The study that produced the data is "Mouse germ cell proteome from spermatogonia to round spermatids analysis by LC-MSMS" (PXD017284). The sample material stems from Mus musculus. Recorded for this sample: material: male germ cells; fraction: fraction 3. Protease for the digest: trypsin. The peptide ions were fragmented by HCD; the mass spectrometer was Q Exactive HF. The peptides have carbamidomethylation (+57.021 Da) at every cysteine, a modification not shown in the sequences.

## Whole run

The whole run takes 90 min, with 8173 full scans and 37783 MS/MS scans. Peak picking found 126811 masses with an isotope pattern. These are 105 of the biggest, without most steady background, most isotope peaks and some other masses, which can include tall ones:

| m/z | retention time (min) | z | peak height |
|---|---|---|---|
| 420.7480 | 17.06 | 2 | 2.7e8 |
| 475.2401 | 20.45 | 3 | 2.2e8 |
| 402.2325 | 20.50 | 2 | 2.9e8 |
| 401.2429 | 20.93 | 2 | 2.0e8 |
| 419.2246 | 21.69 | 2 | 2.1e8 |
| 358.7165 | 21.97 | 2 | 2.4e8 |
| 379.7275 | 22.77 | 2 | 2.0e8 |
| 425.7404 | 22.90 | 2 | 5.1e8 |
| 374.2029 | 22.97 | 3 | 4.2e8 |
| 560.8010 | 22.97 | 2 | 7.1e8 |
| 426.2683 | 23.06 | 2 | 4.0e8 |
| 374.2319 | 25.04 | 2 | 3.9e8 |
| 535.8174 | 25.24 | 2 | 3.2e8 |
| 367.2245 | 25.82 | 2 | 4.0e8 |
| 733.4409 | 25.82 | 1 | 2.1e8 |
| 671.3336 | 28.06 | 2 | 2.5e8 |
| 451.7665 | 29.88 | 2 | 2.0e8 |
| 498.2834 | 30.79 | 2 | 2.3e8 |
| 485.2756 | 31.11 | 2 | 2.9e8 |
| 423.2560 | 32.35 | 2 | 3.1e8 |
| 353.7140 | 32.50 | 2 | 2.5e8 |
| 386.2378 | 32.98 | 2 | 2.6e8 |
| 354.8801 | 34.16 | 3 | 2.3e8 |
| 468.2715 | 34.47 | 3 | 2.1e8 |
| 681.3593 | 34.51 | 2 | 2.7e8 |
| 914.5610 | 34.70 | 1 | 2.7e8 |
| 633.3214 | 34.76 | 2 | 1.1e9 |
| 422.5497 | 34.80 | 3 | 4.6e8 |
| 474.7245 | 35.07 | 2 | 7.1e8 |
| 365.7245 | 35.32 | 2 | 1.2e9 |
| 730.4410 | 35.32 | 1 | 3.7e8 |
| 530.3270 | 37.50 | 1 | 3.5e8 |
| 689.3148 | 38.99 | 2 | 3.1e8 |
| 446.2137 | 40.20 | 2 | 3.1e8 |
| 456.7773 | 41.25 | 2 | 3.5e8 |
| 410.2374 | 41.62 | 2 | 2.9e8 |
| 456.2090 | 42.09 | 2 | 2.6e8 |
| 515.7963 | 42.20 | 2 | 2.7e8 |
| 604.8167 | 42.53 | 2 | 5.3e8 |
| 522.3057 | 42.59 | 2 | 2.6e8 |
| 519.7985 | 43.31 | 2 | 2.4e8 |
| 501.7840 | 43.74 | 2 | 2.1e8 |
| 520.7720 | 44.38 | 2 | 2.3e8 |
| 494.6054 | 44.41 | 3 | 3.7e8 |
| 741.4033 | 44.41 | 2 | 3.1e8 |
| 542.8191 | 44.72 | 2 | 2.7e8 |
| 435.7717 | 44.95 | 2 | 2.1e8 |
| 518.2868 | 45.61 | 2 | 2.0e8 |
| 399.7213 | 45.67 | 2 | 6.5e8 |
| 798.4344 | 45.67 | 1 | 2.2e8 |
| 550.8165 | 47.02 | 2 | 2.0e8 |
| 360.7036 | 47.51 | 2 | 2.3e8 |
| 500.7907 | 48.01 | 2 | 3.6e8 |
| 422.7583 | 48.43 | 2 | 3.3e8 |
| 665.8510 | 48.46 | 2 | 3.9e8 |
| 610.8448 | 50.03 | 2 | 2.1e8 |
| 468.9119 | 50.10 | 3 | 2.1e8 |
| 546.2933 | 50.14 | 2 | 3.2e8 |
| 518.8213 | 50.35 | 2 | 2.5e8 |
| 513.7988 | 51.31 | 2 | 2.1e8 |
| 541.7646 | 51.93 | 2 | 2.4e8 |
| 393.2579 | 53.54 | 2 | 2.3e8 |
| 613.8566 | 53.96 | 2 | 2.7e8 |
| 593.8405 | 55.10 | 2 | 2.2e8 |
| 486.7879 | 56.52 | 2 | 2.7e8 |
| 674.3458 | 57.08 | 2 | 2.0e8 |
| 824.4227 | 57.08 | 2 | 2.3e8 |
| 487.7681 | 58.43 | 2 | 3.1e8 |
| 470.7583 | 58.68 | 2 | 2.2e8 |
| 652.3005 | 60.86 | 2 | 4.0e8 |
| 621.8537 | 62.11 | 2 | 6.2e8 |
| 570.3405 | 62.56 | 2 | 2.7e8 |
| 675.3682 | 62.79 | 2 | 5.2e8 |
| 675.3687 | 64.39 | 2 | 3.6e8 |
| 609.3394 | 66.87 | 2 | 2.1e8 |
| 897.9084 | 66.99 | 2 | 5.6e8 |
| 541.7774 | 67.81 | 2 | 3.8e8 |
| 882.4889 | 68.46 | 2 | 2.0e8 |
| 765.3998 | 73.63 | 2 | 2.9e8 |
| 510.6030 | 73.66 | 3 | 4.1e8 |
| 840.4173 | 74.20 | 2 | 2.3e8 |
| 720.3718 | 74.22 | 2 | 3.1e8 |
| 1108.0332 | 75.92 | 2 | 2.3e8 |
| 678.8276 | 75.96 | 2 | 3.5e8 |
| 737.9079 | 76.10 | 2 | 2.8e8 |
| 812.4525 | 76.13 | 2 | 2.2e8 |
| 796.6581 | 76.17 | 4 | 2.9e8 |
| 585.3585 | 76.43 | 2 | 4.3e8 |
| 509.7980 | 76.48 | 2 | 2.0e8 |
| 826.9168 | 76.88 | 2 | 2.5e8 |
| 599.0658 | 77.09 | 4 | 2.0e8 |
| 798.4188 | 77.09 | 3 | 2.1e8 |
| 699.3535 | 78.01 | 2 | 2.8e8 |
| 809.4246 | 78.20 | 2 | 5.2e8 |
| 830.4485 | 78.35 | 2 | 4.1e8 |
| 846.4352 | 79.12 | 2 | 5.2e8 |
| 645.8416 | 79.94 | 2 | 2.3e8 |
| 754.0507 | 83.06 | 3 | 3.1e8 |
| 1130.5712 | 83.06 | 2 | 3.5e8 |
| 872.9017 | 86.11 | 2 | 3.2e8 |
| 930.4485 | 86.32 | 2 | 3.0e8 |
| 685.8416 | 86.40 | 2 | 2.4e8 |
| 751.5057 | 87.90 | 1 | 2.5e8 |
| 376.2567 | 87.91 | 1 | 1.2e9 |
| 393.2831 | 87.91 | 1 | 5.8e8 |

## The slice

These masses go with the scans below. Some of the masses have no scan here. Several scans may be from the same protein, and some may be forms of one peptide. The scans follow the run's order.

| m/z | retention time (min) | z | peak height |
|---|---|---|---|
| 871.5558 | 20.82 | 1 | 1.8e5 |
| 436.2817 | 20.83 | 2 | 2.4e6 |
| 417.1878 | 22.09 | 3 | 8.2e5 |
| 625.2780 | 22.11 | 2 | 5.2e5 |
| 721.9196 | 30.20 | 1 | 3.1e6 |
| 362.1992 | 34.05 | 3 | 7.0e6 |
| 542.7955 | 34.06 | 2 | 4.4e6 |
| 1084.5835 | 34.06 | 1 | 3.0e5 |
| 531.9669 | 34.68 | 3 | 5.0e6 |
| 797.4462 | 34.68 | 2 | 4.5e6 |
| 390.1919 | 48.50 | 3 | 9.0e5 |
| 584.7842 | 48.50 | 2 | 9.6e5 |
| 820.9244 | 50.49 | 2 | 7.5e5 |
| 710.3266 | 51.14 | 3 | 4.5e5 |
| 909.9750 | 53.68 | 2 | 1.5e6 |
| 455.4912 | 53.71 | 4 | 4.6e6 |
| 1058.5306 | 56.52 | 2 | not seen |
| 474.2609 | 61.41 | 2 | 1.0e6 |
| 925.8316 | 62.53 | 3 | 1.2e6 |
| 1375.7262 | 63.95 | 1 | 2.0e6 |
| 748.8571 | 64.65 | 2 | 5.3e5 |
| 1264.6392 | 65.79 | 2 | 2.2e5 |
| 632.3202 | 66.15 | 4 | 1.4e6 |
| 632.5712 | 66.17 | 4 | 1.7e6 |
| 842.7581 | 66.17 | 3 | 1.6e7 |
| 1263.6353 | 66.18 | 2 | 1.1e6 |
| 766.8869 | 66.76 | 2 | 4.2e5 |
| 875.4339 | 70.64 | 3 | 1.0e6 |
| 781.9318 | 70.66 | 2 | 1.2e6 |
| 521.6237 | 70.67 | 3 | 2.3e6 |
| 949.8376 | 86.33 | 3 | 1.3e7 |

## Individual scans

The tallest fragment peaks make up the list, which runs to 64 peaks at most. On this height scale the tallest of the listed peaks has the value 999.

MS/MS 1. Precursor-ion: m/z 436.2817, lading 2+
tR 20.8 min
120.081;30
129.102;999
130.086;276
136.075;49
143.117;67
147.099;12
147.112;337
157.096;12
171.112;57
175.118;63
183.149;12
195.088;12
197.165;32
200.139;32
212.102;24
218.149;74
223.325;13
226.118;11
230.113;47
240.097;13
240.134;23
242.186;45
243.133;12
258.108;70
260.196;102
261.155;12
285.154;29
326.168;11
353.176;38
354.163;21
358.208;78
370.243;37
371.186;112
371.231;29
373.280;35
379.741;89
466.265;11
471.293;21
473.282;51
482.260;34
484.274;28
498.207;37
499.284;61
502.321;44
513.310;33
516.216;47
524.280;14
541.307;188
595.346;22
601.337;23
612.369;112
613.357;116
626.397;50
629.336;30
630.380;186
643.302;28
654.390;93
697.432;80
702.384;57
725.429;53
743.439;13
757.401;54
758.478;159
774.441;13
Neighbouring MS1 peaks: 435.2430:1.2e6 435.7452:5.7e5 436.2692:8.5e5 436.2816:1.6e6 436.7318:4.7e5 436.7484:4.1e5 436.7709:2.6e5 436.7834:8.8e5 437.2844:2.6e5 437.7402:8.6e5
Leading candidate: IKQEIIK 90%
What each peak is: y1-H2O (129.102); y1-NH3 (130.086); y1 (147.112); b2 (242.186); y2 (260.196); b3 (370.243); y6-NH3^2 (371.231); y3 (373.280); y6^2 (379.741); a4 (471.293); b4-NH3 (482.260); internal QEII (484.274); b4 (499.284); y4 (502.321); b5-NH3 (595.346); b5 (612.369); y5-NH3 (613.357); y5 (630.380); y6 (758.478)

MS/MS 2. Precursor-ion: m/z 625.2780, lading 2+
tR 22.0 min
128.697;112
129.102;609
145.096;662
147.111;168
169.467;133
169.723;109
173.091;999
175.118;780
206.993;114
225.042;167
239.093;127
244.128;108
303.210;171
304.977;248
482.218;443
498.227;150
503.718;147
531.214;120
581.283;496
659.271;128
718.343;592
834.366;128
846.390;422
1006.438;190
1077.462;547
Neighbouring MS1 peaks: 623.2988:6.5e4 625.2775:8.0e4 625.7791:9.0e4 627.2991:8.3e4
Leading candidate: TAACQHVFCR 99%
From: E3 ubiquitin-protein ligase RNF138 (Rnf138, Q9CQE0)
What each peak is: a2 (145.096); b2 (173.091); y1 (175.118); b3 (244.128); y3 (482.218); y7^2 (503.718); y4 (581.283); y5 (718.343); y7 (1006.438); y8 (1077.462)

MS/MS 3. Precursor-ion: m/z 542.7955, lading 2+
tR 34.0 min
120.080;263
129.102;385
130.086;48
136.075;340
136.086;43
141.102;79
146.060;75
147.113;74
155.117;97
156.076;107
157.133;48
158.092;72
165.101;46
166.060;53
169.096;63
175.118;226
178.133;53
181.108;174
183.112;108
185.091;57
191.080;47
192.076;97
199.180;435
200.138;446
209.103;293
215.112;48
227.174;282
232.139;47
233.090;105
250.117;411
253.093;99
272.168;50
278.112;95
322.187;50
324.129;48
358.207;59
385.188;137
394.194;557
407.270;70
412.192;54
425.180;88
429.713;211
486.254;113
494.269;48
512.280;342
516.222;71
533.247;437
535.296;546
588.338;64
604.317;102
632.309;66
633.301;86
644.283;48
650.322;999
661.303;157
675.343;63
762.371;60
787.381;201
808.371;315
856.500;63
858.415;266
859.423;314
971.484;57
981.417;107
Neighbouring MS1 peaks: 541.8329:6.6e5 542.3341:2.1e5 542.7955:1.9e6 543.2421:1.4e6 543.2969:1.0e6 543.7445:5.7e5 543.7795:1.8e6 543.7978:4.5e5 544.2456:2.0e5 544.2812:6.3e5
Leading candidate: ILAHN[Deamidated]GFVGR 99%
From: Insulin-like growth factor 2 mRNA-binding protein 2 (Igf2bp2, Q5SF07)
What each peak is: immonium F (120.080); y1-NH3 (158.092); y1 (175.118); internal AH-CO (181.108); a2 (199.180); internal AH (209.103); y2-NH3 (215.112); b2 (227.174); y2 (232.139); internal HN[Deamidated] (253.093); internal LAH (322.187); internal AHN[Deamidated] (324.129); y7^2 (394.194); y8^2 (429.713); y9^2 (486.254); y5 (535.296); y6-NH3 (633.301); y6 (650.322); y7 (787.381); y8 (858.415)

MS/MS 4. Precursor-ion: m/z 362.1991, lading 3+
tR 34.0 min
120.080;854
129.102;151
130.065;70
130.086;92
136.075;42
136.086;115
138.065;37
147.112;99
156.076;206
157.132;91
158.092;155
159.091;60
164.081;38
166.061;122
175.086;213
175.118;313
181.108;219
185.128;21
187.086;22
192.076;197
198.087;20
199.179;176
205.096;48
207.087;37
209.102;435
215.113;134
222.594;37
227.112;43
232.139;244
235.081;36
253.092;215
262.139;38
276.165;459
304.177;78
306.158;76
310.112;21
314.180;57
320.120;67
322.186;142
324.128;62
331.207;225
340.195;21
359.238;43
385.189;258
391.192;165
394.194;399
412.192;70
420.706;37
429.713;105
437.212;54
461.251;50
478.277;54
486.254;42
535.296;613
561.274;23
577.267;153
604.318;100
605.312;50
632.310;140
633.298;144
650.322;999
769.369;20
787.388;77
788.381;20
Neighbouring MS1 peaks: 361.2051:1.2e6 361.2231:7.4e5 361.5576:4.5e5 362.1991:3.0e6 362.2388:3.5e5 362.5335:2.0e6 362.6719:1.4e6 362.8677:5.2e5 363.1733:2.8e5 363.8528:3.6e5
Same neutral mass as scan 3, at another charge and at about the same time. Shared peaks include scan 3's y1, y2, y5, y6, y7, y7^2, y8^2 and y9^2.
Leading candidate: ILAHN[Deamidated]GFVGR 99%
From: Insulin-like growth factor 2 mRNA-binding protein 2 (Igf2bp2, Q5SF07)
What each peak is: immonium F (120.080); internal LA-CO (157.132); y1-NH3 (158.092); y1 (175.118); internal AH-CO (181.108); internal LA (185.128); a2 (199.179); internal GF (205.096); internal AH (209.102); y2-NH3 (215.113); y2 (232.139); internal HN[Deamidated] (253.092); internal HN[Deamidated]G (310.112); y3-NH3 (314.180); internal N[Deamidated]GF (320.120); internal LAH (322.186); internal AHN[Deamidated] (324.128); y3 (331.207); y7^2 (394.194); y8^2 (429.713); internal LAHN[Deamidated] (437.212); y4-NH3 (461.251); y4 (478.277); y9^2 (486.254); y5 (535.296); y6-NH3 (633.298); y6 (650.322); y7 (787.388)

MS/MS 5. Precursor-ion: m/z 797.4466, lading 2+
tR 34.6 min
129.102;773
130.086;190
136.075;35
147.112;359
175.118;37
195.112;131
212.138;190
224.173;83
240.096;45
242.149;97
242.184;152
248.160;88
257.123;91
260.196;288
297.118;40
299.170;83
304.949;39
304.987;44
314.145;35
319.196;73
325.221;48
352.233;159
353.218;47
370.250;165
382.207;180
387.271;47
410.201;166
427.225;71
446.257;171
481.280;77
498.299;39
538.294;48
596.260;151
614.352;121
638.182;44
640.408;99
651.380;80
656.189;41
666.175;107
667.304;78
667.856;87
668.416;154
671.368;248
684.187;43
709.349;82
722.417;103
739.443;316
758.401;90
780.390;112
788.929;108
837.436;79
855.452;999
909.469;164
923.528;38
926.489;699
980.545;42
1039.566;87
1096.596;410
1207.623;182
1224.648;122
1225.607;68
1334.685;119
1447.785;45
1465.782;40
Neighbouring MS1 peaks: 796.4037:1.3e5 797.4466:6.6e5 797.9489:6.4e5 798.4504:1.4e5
Leading candidate: KLQQGIAPSGPAGELK 99%
From: Nucleobindin-2 (Nucb2, P81117)
What each peak is: y1-H2O (129.102); y1-NH3 (130.086); y1 (147.112); b2-H2O (224.173); internal LQ (242.149); b2 (242.184); internal QQ (257.123); y2 (260.196); internal QGI (299.170); internal QQG (314.145); b3-H2O (352.233); b3-NH3 (353.218); b3 (370.250); internal PSGPA (410.201); internal LQQG (427.225); y4 (446.257); b4-NH3 (481.280); b4 (498.299); b5-NH3 (538.294); y6 (614.352); a6 (640.408); b6-NH3 (651.380); b14^2 (667.856); b6 (668.416); y7 (671.368); b7-NH3 (722.417); b7 (739.443); y8 (758.401); precursor-NH3^2 (788.929); y9-H2O (837.436); y9 (855.452); y10-NH3 (909.469); b9 (923.528); y10 (926.489); b10 (980.545); y11 (1039.566); y12 (1096.596); y13-NH3 (1207.623); y13 (1224.648); b14 (1334.685); b15 (1447.785); y15 (1465.782)

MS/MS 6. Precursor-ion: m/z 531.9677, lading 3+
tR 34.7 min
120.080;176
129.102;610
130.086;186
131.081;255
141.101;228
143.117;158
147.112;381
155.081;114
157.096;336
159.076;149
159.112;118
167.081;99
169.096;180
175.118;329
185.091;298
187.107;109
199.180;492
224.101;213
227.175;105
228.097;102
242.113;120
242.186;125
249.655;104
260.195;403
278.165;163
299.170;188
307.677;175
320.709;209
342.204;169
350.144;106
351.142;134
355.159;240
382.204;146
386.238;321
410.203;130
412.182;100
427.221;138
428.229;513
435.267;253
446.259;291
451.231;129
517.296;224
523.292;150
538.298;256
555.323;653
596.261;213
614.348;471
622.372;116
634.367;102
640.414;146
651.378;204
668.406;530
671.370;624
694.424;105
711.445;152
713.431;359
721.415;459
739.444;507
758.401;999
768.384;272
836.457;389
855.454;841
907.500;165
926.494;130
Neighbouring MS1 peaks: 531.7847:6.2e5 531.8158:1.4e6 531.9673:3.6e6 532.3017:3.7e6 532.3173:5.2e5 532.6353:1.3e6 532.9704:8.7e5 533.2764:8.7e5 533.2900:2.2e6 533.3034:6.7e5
Same neutral mass as scan 5, at another charge and at about the same time. The peaks in common include scan 5's y1, y2, y4, y6, y7, y8, y9 and y10.
Leading candidate: KLQQGIAPSGPAGELK 99%
From: Nucleobindin-2 (Nucb2, P81117)
What each peak is: y1-H2O (129.102); y1-NH3 (130.086); internal AP-CO (141.101); y1 (147.112); internal GP (155.081); internal PS-CO (157.096); internal PS-H2O (167.081); internal AP (169.096); internal PS (185.091); internal PSG-H2O (224.101); internal PSG (242.113); b2 (242.186); b4^2 (249.655); y2 (260.195); b5^2 (278.165); internal QGI (299.170); y6^2 (307.677); internal PAGE (355.159); internal PSGPA (410.203); y9^2 (428.229); y4 (446.259); y5 (517.296); b5-NH3 (538.298); b5 (555.323); y6 (614.348); a6 (640.414); b6-NH3 (651.378); b6 (668.406); y7 (671.370); a7 (711.445); b7 (739.444); y8 (758.401); y9 (855.454); y10 (926.494)

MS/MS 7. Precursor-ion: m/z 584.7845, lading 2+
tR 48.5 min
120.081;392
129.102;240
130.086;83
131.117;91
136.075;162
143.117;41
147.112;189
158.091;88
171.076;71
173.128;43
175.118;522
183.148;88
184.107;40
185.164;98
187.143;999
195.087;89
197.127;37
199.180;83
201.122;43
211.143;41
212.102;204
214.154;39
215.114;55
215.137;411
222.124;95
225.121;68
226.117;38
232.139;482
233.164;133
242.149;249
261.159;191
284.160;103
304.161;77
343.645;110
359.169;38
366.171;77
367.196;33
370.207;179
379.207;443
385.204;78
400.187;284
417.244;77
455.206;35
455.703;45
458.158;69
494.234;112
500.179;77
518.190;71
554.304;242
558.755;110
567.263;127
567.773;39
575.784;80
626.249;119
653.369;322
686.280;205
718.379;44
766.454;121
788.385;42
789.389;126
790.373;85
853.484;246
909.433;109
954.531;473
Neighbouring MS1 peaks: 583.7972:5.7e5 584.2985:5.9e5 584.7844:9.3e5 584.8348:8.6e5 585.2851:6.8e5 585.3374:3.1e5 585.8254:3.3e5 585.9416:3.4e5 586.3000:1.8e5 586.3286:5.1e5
Leading candidate: LQQLPADFGR with an aluminium ion in place of three protons (+23.958 Da) (unlocalised) 90%
From: Leucine-rich repeat-containing protein 59 (Lrrc59, Q922Q8)
What each peak is: immonium F (120.081); y1-NH3 (158.091); y1 (175.118); a2 (214.154); y2-NH3 (215.114); b2-NH3 (225.121); y2 (232.139); b2 (242.149); y6^2 (343.645); b3 (370.207); y3 (379.207); y7^2 (400.187); y8-H2O^2 (455.206); y8-NH3^2 (455.703); y4-H2O (500.179); y4 (518.190); precursor-H2O^2 (575.784); y6 (686.280)

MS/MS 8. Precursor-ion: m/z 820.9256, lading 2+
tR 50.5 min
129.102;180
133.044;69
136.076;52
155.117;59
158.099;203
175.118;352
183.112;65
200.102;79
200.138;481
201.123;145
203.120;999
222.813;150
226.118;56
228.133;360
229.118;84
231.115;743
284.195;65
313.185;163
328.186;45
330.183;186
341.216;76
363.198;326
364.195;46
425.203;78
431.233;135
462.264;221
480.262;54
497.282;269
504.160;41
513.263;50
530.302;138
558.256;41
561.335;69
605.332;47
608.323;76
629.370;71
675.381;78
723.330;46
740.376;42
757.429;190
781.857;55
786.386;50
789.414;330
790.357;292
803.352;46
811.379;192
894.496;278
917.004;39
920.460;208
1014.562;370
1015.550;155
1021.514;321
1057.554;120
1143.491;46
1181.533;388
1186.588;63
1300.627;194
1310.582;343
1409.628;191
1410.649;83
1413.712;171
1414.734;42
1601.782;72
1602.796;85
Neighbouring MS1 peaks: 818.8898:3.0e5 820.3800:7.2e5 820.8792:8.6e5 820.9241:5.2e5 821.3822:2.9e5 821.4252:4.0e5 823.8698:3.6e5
Leading candidate: NILNEYHQVVQQR 99%
From: E3 ubiquitin-protein ligase FANCL (Fancl, Q9CR14)
What each peak is: immonium Y (136.076); y1 (175.118); a2 (200.138); b2 (228.133); b3 (341.216); y3 (431.233); y4 (530.302); y5 (629.370); y6 (757.429); y8 (1057.554); y9 (1186.588); y10 (1300.627); y11 (1413.712)

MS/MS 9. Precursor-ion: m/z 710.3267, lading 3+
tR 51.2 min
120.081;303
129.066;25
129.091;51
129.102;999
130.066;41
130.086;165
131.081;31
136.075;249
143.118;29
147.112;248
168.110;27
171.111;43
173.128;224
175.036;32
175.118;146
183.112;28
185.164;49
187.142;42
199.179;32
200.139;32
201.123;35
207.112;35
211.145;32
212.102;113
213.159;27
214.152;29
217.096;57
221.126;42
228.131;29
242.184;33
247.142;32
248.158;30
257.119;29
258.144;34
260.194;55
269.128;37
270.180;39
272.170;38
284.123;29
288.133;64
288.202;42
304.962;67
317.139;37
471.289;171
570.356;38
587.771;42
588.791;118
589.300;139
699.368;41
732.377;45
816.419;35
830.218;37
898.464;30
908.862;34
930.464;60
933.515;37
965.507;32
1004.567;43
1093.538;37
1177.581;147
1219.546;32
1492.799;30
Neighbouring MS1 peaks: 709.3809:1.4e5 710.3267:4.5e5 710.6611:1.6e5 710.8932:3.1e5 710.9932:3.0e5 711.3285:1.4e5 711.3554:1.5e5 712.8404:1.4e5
Leading candidate: no peptide assigned

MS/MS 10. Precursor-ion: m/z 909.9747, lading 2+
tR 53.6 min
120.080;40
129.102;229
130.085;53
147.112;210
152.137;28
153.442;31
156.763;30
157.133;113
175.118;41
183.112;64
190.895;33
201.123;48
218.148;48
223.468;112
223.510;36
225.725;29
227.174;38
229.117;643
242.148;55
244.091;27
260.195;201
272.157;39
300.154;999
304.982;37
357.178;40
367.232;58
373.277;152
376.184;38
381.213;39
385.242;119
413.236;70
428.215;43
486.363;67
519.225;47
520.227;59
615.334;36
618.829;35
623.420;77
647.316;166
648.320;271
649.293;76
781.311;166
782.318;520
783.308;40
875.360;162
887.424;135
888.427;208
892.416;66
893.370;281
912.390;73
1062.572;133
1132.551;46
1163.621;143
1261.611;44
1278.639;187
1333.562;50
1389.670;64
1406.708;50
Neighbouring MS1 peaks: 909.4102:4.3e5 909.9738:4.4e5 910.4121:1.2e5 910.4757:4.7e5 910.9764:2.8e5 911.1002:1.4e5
Leading candidate: LDALQDTGMNHHLLLK 99%
From: Nucleobindin-2 (Nucb2, P81117)
What each peak is: y1-H2O (129.102); y1-NH3 (130.085); y1 (147.112); a2 (201.123); internal LL (227.174); b2 (229.117); internal LQ (242.148); internal QD (244.091); y2 (260.195); a3 (272.157); b3 (300.154); y3 (373.277); a4 (385.242); b4 (413.236); y4 (486.363); y5 (623.420); y9 (1062.572); y10 (1163.621); y11-NH3 (1261.611); y11 (1278.639); y12-NH3 (1389.670); y12 (1406.708)

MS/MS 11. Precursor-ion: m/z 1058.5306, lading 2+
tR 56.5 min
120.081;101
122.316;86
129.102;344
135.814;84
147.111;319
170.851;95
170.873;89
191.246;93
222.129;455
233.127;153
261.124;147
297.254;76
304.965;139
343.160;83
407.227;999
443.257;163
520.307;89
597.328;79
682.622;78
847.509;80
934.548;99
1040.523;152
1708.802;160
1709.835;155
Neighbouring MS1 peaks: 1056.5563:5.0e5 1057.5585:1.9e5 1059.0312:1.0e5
Leading candidate: KKGEPGPPDCDGPLFLPYK selected as M+1 90%
From: Ribosome-binding protein 1 (Rrbp1, Q99PL5)
What each peak is: immonium F (120.081); y1-H2O (129.102); y1 (147.111); y3 (407.227); b4 (443.257); y4 (520.307); b6 (597.328); b16 (1708.802)

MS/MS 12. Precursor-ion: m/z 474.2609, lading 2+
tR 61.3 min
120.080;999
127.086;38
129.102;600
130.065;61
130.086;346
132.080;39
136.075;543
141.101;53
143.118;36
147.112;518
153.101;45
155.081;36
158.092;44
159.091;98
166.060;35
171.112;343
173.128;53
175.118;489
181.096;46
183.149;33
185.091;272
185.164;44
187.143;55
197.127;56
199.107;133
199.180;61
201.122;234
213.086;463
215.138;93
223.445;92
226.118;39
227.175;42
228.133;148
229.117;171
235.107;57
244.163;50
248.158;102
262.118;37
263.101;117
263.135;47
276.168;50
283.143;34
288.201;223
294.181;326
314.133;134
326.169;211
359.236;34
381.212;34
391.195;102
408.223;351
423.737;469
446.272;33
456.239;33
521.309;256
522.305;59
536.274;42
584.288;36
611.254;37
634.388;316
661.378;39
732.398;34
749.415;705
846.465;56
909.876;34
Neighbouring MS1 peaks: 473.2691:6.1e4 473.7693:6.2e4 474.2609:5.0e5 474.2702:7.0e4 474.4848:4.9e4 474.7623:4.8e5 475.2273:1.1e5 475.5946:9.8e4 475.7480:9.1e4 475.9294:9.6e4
Leading candidate: TPDLLNFK 99%
From: Myosin phosphatase Rho-interacting protein (Mprip, P97434) (or a close relative)
What each peak is: immonium F (120.080); y1-H2O (129.102); y1-NH3 (130.086); y1 (147.112); a2 (171.112); b2-H2O (181.096); internal PD-CO (185.091); b2 (199.107); internal LL-CO (199.180); internal DL-CO (201.122); internal PD (213.086); internal LL (227.175); internal LN (228.133); internal DL (229.117); internal NF (262.118); y2-H2O (276.168); y2 (294.181); b3 (314.133); internal PDL (326.169); y3-NH3 (391.195); y3 (408.223); y7^2 (423.737); internal DLLN (456.239); y4 (521.309); y5 (634.388); y6 (749.415); y7 (846.465)

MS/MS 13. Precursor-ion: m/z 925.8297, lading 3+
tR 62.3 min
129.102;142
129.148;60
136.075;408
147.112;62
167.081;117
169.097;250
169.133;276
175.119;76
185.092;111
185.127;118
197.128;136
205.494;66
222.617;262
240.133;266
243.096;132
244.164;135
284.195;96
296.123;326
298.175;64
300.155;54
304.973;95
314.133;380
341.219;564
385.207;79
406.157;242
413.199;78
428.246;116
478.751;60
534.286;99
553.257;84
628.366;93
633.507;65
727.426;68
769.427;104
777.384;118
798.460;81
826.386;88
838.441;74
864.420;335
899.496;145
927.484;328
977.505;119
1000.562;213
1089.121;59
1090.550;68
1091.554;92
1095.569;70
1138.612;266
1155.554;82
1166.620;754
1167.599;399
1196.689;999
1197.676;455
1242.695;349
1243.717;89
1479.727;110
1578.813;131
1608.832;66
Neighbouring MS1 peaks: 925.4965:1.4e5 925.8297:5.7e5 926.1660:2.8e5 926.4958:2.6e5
Leading candidate: LREELQSAPAAPSEVPVTTAVSLSPPK selected as M+1 99%
From: 40S small subunit processome assembly factor 1 (Fsaf1, Q8CIL4)
What each peak is: y1-H2O (129.102); y1 (147.112); internal APA (240.133); y2 (244.164); internal PSE-H2O (296.123); internal PVT (298.175); internal PSE (314.133); y3 (341.219); b6^2 (385.207); internal PSEV (413.199); y4 (428.246); internal PAAPSE (553.257); y6 (628.366); y7 (727.426); b6 (769.427); y8 (798.460); b16^2 (838.441); a8 (899.496); b8 (927.484); y10 (1000.562); b10 (1095.569); a11 (1138.612); b11 (1166.620); y12 (1196.689); b14 (1479.727); b15 (1578.813)

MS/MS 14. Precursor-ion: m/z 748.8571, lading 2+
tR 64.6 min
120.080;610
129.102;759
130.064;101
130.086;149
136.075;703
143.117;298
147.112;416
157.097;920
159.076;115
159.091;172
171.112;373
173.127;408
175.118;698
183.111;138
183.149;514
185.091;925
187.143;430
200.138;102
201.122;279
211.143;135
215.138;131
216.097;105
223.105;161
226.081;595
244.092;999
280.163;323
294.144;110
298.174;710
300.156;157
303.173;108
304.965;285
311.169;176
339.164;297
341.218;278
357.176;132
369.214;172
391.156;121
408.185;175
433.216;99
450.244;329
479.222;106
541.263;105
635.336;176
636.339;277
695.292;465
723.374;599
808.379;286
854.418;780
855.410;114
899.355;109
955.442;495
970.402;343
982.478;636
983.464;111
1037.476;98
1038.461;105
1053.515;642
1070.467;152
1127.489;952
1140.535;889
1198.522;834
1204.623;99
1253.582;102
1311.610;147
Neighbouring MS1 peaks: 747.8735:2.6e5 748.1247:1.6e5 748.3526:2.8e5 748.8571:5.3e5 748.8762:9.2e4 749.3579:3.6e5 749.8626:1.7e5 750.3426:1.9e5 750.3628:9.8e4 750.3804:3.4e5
Leading candidate: ENLSAQMSSVFQR 99%
From: Exportin-4 (Xpo4, Q9ESJ0)
What each peak is: immonium F (120.080); y1 (175.118); a2 (216.097); b2-H2O (226.081); b2 (244.092); y2 (303.173); b3-H2O (339.164); b3 (357.176); y3-NH3 (433.216); y3 (450.244); y5 (636.339); y6 (723.374); y7 (854.418); y8 (982.478); y9 (1053.515); y10 (1140.535)

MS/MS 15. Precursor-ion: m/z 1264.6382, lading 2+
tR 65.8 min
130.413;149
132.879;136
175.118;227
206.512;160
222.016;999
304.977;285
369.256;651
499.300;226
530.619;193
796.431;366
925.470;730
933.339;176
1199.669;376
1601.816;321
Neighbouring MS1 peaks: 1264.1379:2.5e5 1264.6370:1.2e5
Leading candidate: VLRPPGGGSNFSLGFDEPAEQPVR selected as M+2 60%; alternatively something unlisted 40%
From: Jupiter microtubule associated homolog 1 (Jpt1, P97825), if the peptide is right
What each peak is: y1 (175.118); b3 (369.256); y4 (499.300); y7 (796.431); y8 (925.470); b16 (1601.816)

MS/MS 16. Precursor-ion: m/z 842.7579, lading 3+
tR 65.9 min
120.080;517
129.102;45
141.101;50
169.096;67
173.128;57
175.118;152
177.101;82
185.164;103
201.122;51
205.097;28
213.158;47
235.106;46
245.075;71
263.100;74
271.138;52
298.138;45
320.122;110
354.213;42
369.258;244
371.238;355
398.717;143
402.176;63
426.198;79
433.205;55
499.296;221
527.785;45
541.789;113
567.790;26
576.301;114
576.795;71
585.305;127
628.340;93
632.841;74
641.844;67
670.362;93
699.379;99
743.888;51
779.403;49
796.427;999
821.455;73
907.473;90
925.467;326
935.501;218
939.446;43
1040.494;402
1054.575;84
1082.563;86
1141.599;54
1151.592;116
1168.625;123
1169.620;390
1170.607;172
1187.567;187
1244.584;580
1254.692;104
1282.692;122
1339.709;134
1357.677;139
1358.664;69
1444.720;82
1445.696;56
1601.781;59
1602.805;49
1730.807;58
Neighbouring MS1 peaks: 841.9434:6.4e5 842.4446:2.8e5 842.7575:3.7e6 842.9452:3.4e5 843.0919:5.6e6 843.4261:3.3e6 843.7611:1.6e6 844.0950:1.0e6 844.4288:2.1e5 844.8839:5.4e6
Leading candidate: VLRPPGGGSNFSLGFDEPAEQPVR 99%
From: Jupiter microtubule associated homolog 1 (Jpt1, P97825)
What each peak is: immonium F (120.080); internal PA-CO (141.101); internal PA (169.096); internal SL-CO (173.128); y1 (175.118); internal GF-CO (177.101); a2 (185.164); internal SL (201.122); internal GF (205.097); b2 (213.158); internal FS (235.106); internal DE (245.075); internal FD (263.100); internal EPA (298.138); internal GFD (320.122); y3-NH3 (354.213); b3 (369.258); y3 (371.238); y7^2 (398.717); internal PAEQ (426.198); internal LGFD (433.205); y4 (499.296); b11^2 (541.789); b12-H2O^2 (576.301); b12-NH3^2 (576.795); b12^2 (585.305); y5 (628.340); b13-H2O^2 (632.841); b13^2 (641.844); b14^2 (670.362); y6 (699.379); b15^2 (743.888); y7-NH3 (779.403); y7 (796.427); b9 (821.455); y8-H2O (907.473); y8 (925.467); b10 (935.501); y9 (1040.494); a11 (1054.575); b11 (1082.563); a12 (1141.599); b12-H2O (1151.592); b12 (1169.620); y10 (1187.567); y11 (1244.584); a13 (1254.692); b13 (1282.692); b14 (1339.709); y12 (1357.677); y13 (1444.720); b16 (1601.781)

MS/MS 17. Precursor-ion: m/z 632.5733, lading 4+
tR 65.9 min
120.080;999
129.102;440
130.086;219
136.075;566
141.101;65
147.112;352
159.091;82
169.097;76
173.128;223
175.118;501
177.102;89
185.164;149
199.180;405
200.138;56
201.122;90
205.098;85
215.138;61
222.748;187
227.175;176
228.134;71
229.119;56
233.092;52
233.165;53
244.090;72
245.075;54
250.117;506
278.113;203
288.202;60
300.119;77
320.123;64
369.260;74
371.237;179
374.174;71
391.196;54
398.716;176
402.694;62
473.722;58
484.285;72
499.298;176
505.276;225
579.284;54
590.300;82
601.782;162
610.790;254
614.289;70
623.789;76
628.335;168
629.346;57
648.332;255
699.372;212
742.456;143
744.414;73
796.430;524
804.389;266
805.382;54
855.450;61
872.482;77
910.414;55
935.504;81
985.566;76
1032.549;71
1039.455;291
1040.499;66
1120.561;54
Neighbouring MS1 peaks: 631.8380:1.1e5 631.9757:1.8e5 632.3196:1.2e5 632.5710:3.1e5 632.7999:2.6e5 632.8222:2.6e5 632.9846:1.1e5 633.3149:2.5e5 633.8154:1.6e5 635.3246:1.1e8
Leading candidate: VLRPPGGGSNFSLGFDEPAEQPVR selected as M+1 90%
From: Jupiter microtubule associated homolog 1 (Jpt1, P97825)
What each peak is: immonium F (120.080); y1 (175.118); a2 (185.164); internal GFD (320.123); b3 (369.260); y3 (371.237); y7^2 (398.716); y4 (499.298); y22^4 (579.284); y11-NH3^2 (614.289); y5 (628.335); y6 (699.372); y7 (796.430); b10 (935.504); y9 (1040.499)

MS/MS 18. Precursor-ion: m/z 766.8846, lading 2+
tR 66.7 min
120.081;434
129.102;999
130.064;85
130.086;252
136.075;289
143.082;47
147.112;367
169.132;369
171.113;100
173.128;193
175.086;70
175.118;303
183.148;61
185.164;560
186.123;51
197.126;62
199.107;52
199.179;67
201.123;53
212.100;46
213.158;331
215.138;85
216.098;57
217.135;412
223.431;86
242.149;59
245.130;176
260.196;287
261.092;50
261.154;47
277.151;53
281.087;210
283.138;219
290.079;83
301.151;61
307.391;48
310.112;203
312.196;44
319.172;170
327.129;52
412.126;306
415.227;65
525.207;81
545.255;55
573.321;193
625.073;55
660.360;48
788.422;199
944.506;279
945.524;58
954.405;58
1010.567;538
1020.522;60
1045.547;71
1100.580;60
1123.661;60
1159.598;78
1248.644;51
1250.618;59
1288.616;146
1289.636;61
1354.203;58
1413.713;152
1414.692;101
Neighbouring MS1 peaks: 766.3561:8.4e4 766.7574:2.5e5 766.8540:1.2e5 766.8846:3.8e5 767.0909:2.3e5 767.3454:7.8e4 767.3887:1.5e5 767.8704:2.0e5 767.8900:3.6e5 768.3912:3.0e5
Leading candidate: IMENTGVQN[Deamidated]LLSGR 95%
From: Glycerol-3-phosphate acyltransferase 2, mitochondrial (Gpat2, Q14DK4)
What each peak is: y1 (175.118); a2 (217.135); b2 (245.130); y3 (319.172); y4-NH3 (415.227); y6 (660.360); y7 (788.422); y9 (944.506); y10 (1045.547); y11 (1159.598); y12 (1288.616)

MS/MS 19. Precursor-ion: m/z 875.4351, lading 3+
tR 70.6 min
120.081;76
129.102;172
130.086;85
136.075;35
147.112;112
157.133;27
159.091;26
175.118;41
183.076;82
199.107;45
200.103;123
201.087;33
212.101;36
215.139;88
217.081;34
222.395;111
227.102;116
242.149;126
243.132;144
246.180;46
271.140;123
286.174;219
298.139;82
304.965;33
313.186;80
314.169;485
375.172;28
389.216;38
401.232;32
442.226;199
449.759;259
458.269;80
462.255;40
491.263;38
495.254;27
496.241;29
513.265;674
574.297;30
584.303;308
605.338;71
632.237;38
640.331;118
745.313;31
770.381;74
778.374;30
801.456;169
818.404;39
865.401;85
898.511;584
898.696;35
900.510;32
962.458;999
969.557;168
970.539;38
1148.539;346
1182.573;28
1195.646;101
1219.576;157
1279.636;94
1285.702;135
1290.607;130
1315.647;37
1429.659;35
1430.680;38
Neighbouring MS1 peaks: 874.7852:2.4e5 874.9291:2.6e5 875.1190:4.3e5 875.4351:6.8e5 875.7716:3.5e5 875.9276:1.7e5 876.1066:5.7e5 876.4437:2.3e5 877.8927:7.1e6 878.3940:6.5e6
Leading candidate: LEAGGPYKPWSENPEAPPVFPSVR 90%
From: Centrosomal P4.1-associated protein (Cpap, Q569L8)
What each peak is: immonium F (120.081); immonium Y (136.075); immonium W (159.091); y1 (175.118); internal GGP (212.101); a2 (215.139); b2 (243.132); a3 (286.174); internal PEA (298.139); b3 (314.169); internal PYK (389.216); y7^2 (401.232); y8^2 (449.759); y4 (458.269); y5 (605.338); y7 (801.456); y8 (898.511); y9 (969.557); y11 (1195.646); b13 (1429.659)

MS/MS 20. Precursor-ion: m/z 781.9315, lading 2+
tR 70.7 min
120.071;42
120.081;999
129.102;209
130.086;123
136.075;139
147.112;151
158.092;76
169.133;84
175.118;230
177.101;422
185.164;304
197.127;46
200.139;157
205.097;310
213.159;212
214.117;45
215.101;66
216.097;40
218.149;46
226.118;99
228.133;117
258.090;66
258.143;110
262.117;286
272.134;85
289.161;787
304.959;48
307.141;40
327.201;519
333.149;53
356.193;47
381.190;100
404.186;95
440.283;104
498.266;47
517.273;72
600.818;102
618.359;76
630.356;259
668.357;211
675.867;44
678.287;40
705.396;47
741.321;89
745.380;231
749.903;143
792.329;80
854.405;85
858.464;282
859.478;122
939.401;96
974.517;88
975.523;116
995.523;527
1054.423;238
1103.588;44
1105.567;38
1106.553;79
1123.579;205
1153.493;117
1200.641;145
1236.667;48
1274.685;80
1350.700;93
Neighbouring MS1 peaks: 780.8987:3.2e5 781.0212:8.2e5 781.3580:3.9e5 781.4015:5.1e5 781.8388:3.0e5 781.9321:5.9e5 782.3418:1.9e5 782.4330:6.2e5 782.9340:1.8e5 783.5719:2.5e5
Leading candidate: LVNLQHLDLLN[Deamidated]NR 99%
From: Leucine-rich repeat-containing protein 59 (Lrrc59, Q922Q8)
What each peak is: y1-NH3 (158.092); y1 (175.118); a2 (185.164); internal NL-CO (200.139); b2 (213.159); internal VN (214.117); internal NL (228.133); y2-NH3 (272.134); y2 (289.161); b3 (327.201); internal NLQ (356.193); y3 (404.186); b4 (440.283); y8^2 (498.266); y4 (517.273); y5 (630.356); b6 (705.396); y6 (745.380); y7 (858.464); y8 (995.523); y9-H2O (1105.567); y9-NH3 (1106.553); y9 (1123.579); y10 (1236.667); y11 (1350.700)

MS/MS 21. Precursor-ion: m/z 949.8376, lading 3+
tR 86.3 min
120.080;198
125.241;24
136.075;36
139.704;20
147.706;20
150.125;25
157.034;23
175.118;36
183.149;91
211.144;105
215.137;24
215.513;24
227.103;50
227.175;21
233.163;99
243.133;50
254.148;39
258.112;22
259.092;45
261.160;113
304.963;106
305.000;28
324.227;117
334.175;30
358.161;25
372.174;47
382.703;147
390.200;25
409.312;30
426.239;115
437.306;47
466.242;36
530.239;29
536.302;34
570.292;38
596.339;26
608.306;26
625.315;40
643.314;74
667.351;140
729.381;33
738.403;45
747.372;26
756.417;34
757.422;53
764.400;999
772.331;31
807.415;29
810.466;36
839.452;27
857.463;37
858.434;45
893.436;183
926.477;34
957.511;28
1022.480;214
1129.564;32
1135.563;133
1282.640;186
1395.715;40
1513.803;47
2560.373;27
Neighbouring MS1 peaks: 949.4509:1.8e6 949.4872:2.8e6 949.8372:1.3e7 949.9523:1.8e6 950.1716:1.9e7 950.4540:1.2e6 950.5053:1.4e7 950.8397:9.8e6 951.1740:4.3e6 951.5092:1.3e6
Leading candidate: ATVEELLTSGQPLLIFLEEPPGSPGPR 99%
From: Glycerol-3-phosphate acyltransferase 2, mitochondrial (Gpat2, Q14DK4)
What each peak is: immonium F (120.080); y1 (175.118); internal PL-CO (183.149); internal PL (211.144); internal LT (215.137); internal EP (227.103); internal LL (227.175); internal IF-CO (233.163); internal EL (243.133); b3-H2O (254.148); internal EE (259.092); internal IF (261.160); internal PLL (324.227); y7^2 (334.175); internal VEE (358.161); internal EEL (372.174); y8^2 (382.703); internal FLE (390.200); y4 (426.239); internal PLLI (437.306); b5 (530.239); y6 (570.292); b6-H2O (625.315); b6 (643.314); y7 (667.351); b7-H2O (738.403); y8-NH3 (747.372); b7 (756.417); y8 (764.400); b8-H2O (839.452); b8 (857.463); y9 (893.436); b9-H2O (926.477); y10 (1022.480); b11 (1129.564); y11 (1135.563); y12 (1282.640); y13 (1395.715)

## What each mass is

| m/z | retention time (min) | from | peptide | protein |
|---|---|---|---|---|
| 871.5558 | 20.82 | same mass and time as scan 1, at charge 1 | IKQEIIK | - |
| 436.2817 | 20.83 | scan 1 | IKQEIIK | - |
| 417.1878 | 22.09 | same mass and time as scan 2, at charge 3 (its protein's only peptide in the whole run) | TAACQHVFCR | Rnf138 (rests on one peptide) |
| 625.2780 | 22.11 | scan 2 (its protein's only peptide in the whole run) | TAACQHVFCR | Rnf138 (rests on one peptide) |
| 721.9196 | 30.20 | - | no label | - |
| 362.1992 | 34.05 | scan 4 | ILAHN[Deamidated]GFVGR | Igf2bp2 |
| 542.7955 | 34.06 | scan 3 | ILAHN[Deamidated]GFVGR | Igf2bp2 |
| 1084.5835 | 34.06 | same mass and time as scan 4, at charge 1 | ILAHN[Deamidated]GFVGR | Igf2bp2 |
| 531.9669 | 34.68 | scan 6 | KLQQGIAPSGPAGELK | Nucb2 |
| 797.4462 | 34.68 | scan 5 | KLQQGIAPSGPAGELK | Nucb2 |
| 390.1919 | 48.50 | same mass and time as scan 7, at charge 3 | LQQLPADFGR with an aluminium ion in place of three protons (+23.958 Da) (unlocalised) | Lrrc59 |
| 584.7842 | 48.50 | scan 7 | LQQLPADFGR plus an aluminium ion in place of three protons (+23.958 Da), site not determined | Lrrc59 |
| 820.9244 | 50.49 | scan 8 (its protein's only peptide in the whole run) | NILNEYHQVVQQR | Fancl (rests on one peptide) |
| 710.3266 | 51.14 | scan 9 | no label | - |
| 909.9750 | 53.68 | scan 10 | LDALQDTGMNHHLLLK | Nucb2 |
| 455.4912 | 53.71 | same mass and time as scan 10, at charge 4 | LDALQDTGMNHHLLLK | Nucb2 |
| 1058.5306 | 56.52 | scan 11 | KKGEPGPPDCDGPLFLPYK selected as M+1 | Rrbp1 |
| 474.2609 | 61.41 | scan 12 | TPDLLNFK | Mprip (or a close relative) |
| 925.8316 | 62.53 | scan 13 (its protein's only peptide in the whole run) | LREELQSAPAAPSEVPVTTAVSLSPPK selected as M+1 | Fsaf1 (rests on one peptide) |
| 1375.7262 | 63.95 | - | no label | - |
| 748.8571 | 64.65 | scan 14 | ENLSAQMSSVFQR | Xpo4 |
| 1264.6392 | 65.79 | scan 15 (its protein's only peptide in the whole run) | VLRPPGGGSNFSLGFDEPAEQPVR selected as M+2 (uncertain) | Jpt1, if the peptide is right (rests on one peptide) |
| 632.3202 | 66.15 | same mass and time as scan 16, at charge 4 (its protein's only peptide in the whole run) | VLRPPGGGSNFSLGFDEPAEQPVR | Jpt1 (rests on one peptide) |
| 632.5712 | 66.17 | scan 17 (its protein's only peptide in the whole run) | VLRPPGGGSNFSLGFDEPAEQPVR selected as M+1 | Jpt1 (rests on one peptide) |
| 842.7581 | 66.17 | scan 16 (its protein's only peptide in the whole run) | VLRPPGGGSNFSLGFDEPAEQPVR | Jpt1 (rests on one peptide) |
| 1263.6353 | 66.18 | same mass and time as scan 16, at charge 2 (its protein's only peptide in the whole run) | VLRPPGGGSNFSLGFDEPAEQPVR | Jpt1 (rests on one peptide) |
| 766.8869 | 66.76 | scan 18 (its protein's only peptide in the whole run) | IMENTGVQN[Deamidated]LLSGR | Gpat2 (rests on one peptide) |
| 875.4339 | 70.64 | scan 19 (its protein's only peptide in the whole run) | LEAGGPYKPWSENPEAPPVFPSVR | Cpap (rests on one peptide) |
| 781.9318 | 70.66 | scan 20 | LVNLQHLDLLN[Deamidated]NR | Lrrc59 |
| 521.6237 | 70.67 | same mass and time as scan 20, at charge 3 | LVNLQHLDLLN[Deamidated]NR | Lrrc59 |
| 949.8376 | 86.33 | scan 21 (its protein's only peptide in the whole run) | ATVEELLTSGQPLLIFLEEPPGSPGPR | Gpat2 (rests on one peptide) |

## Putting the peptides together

- Scans 5, 6 and 10: 2 peptides of Nucleobindin-2 (Nucb2, P81117). These scans cover residues 122-137 and 400-415 of its 420 residues.
- Scans 7 and 20: 2 peptides of Leucine-rich repeat-containing protein 59 (Lrrc59, Q922Q8). These scans cover residues 74-96 of its 307 residues.
- Scans 18 and 21: 2 peptides of Glycerol-3-phosphate acyltransferase 2, mitochondrial (Gpat2, Q14DK4). These scans cover residues 114-127 and 273-299 of its 801 residues.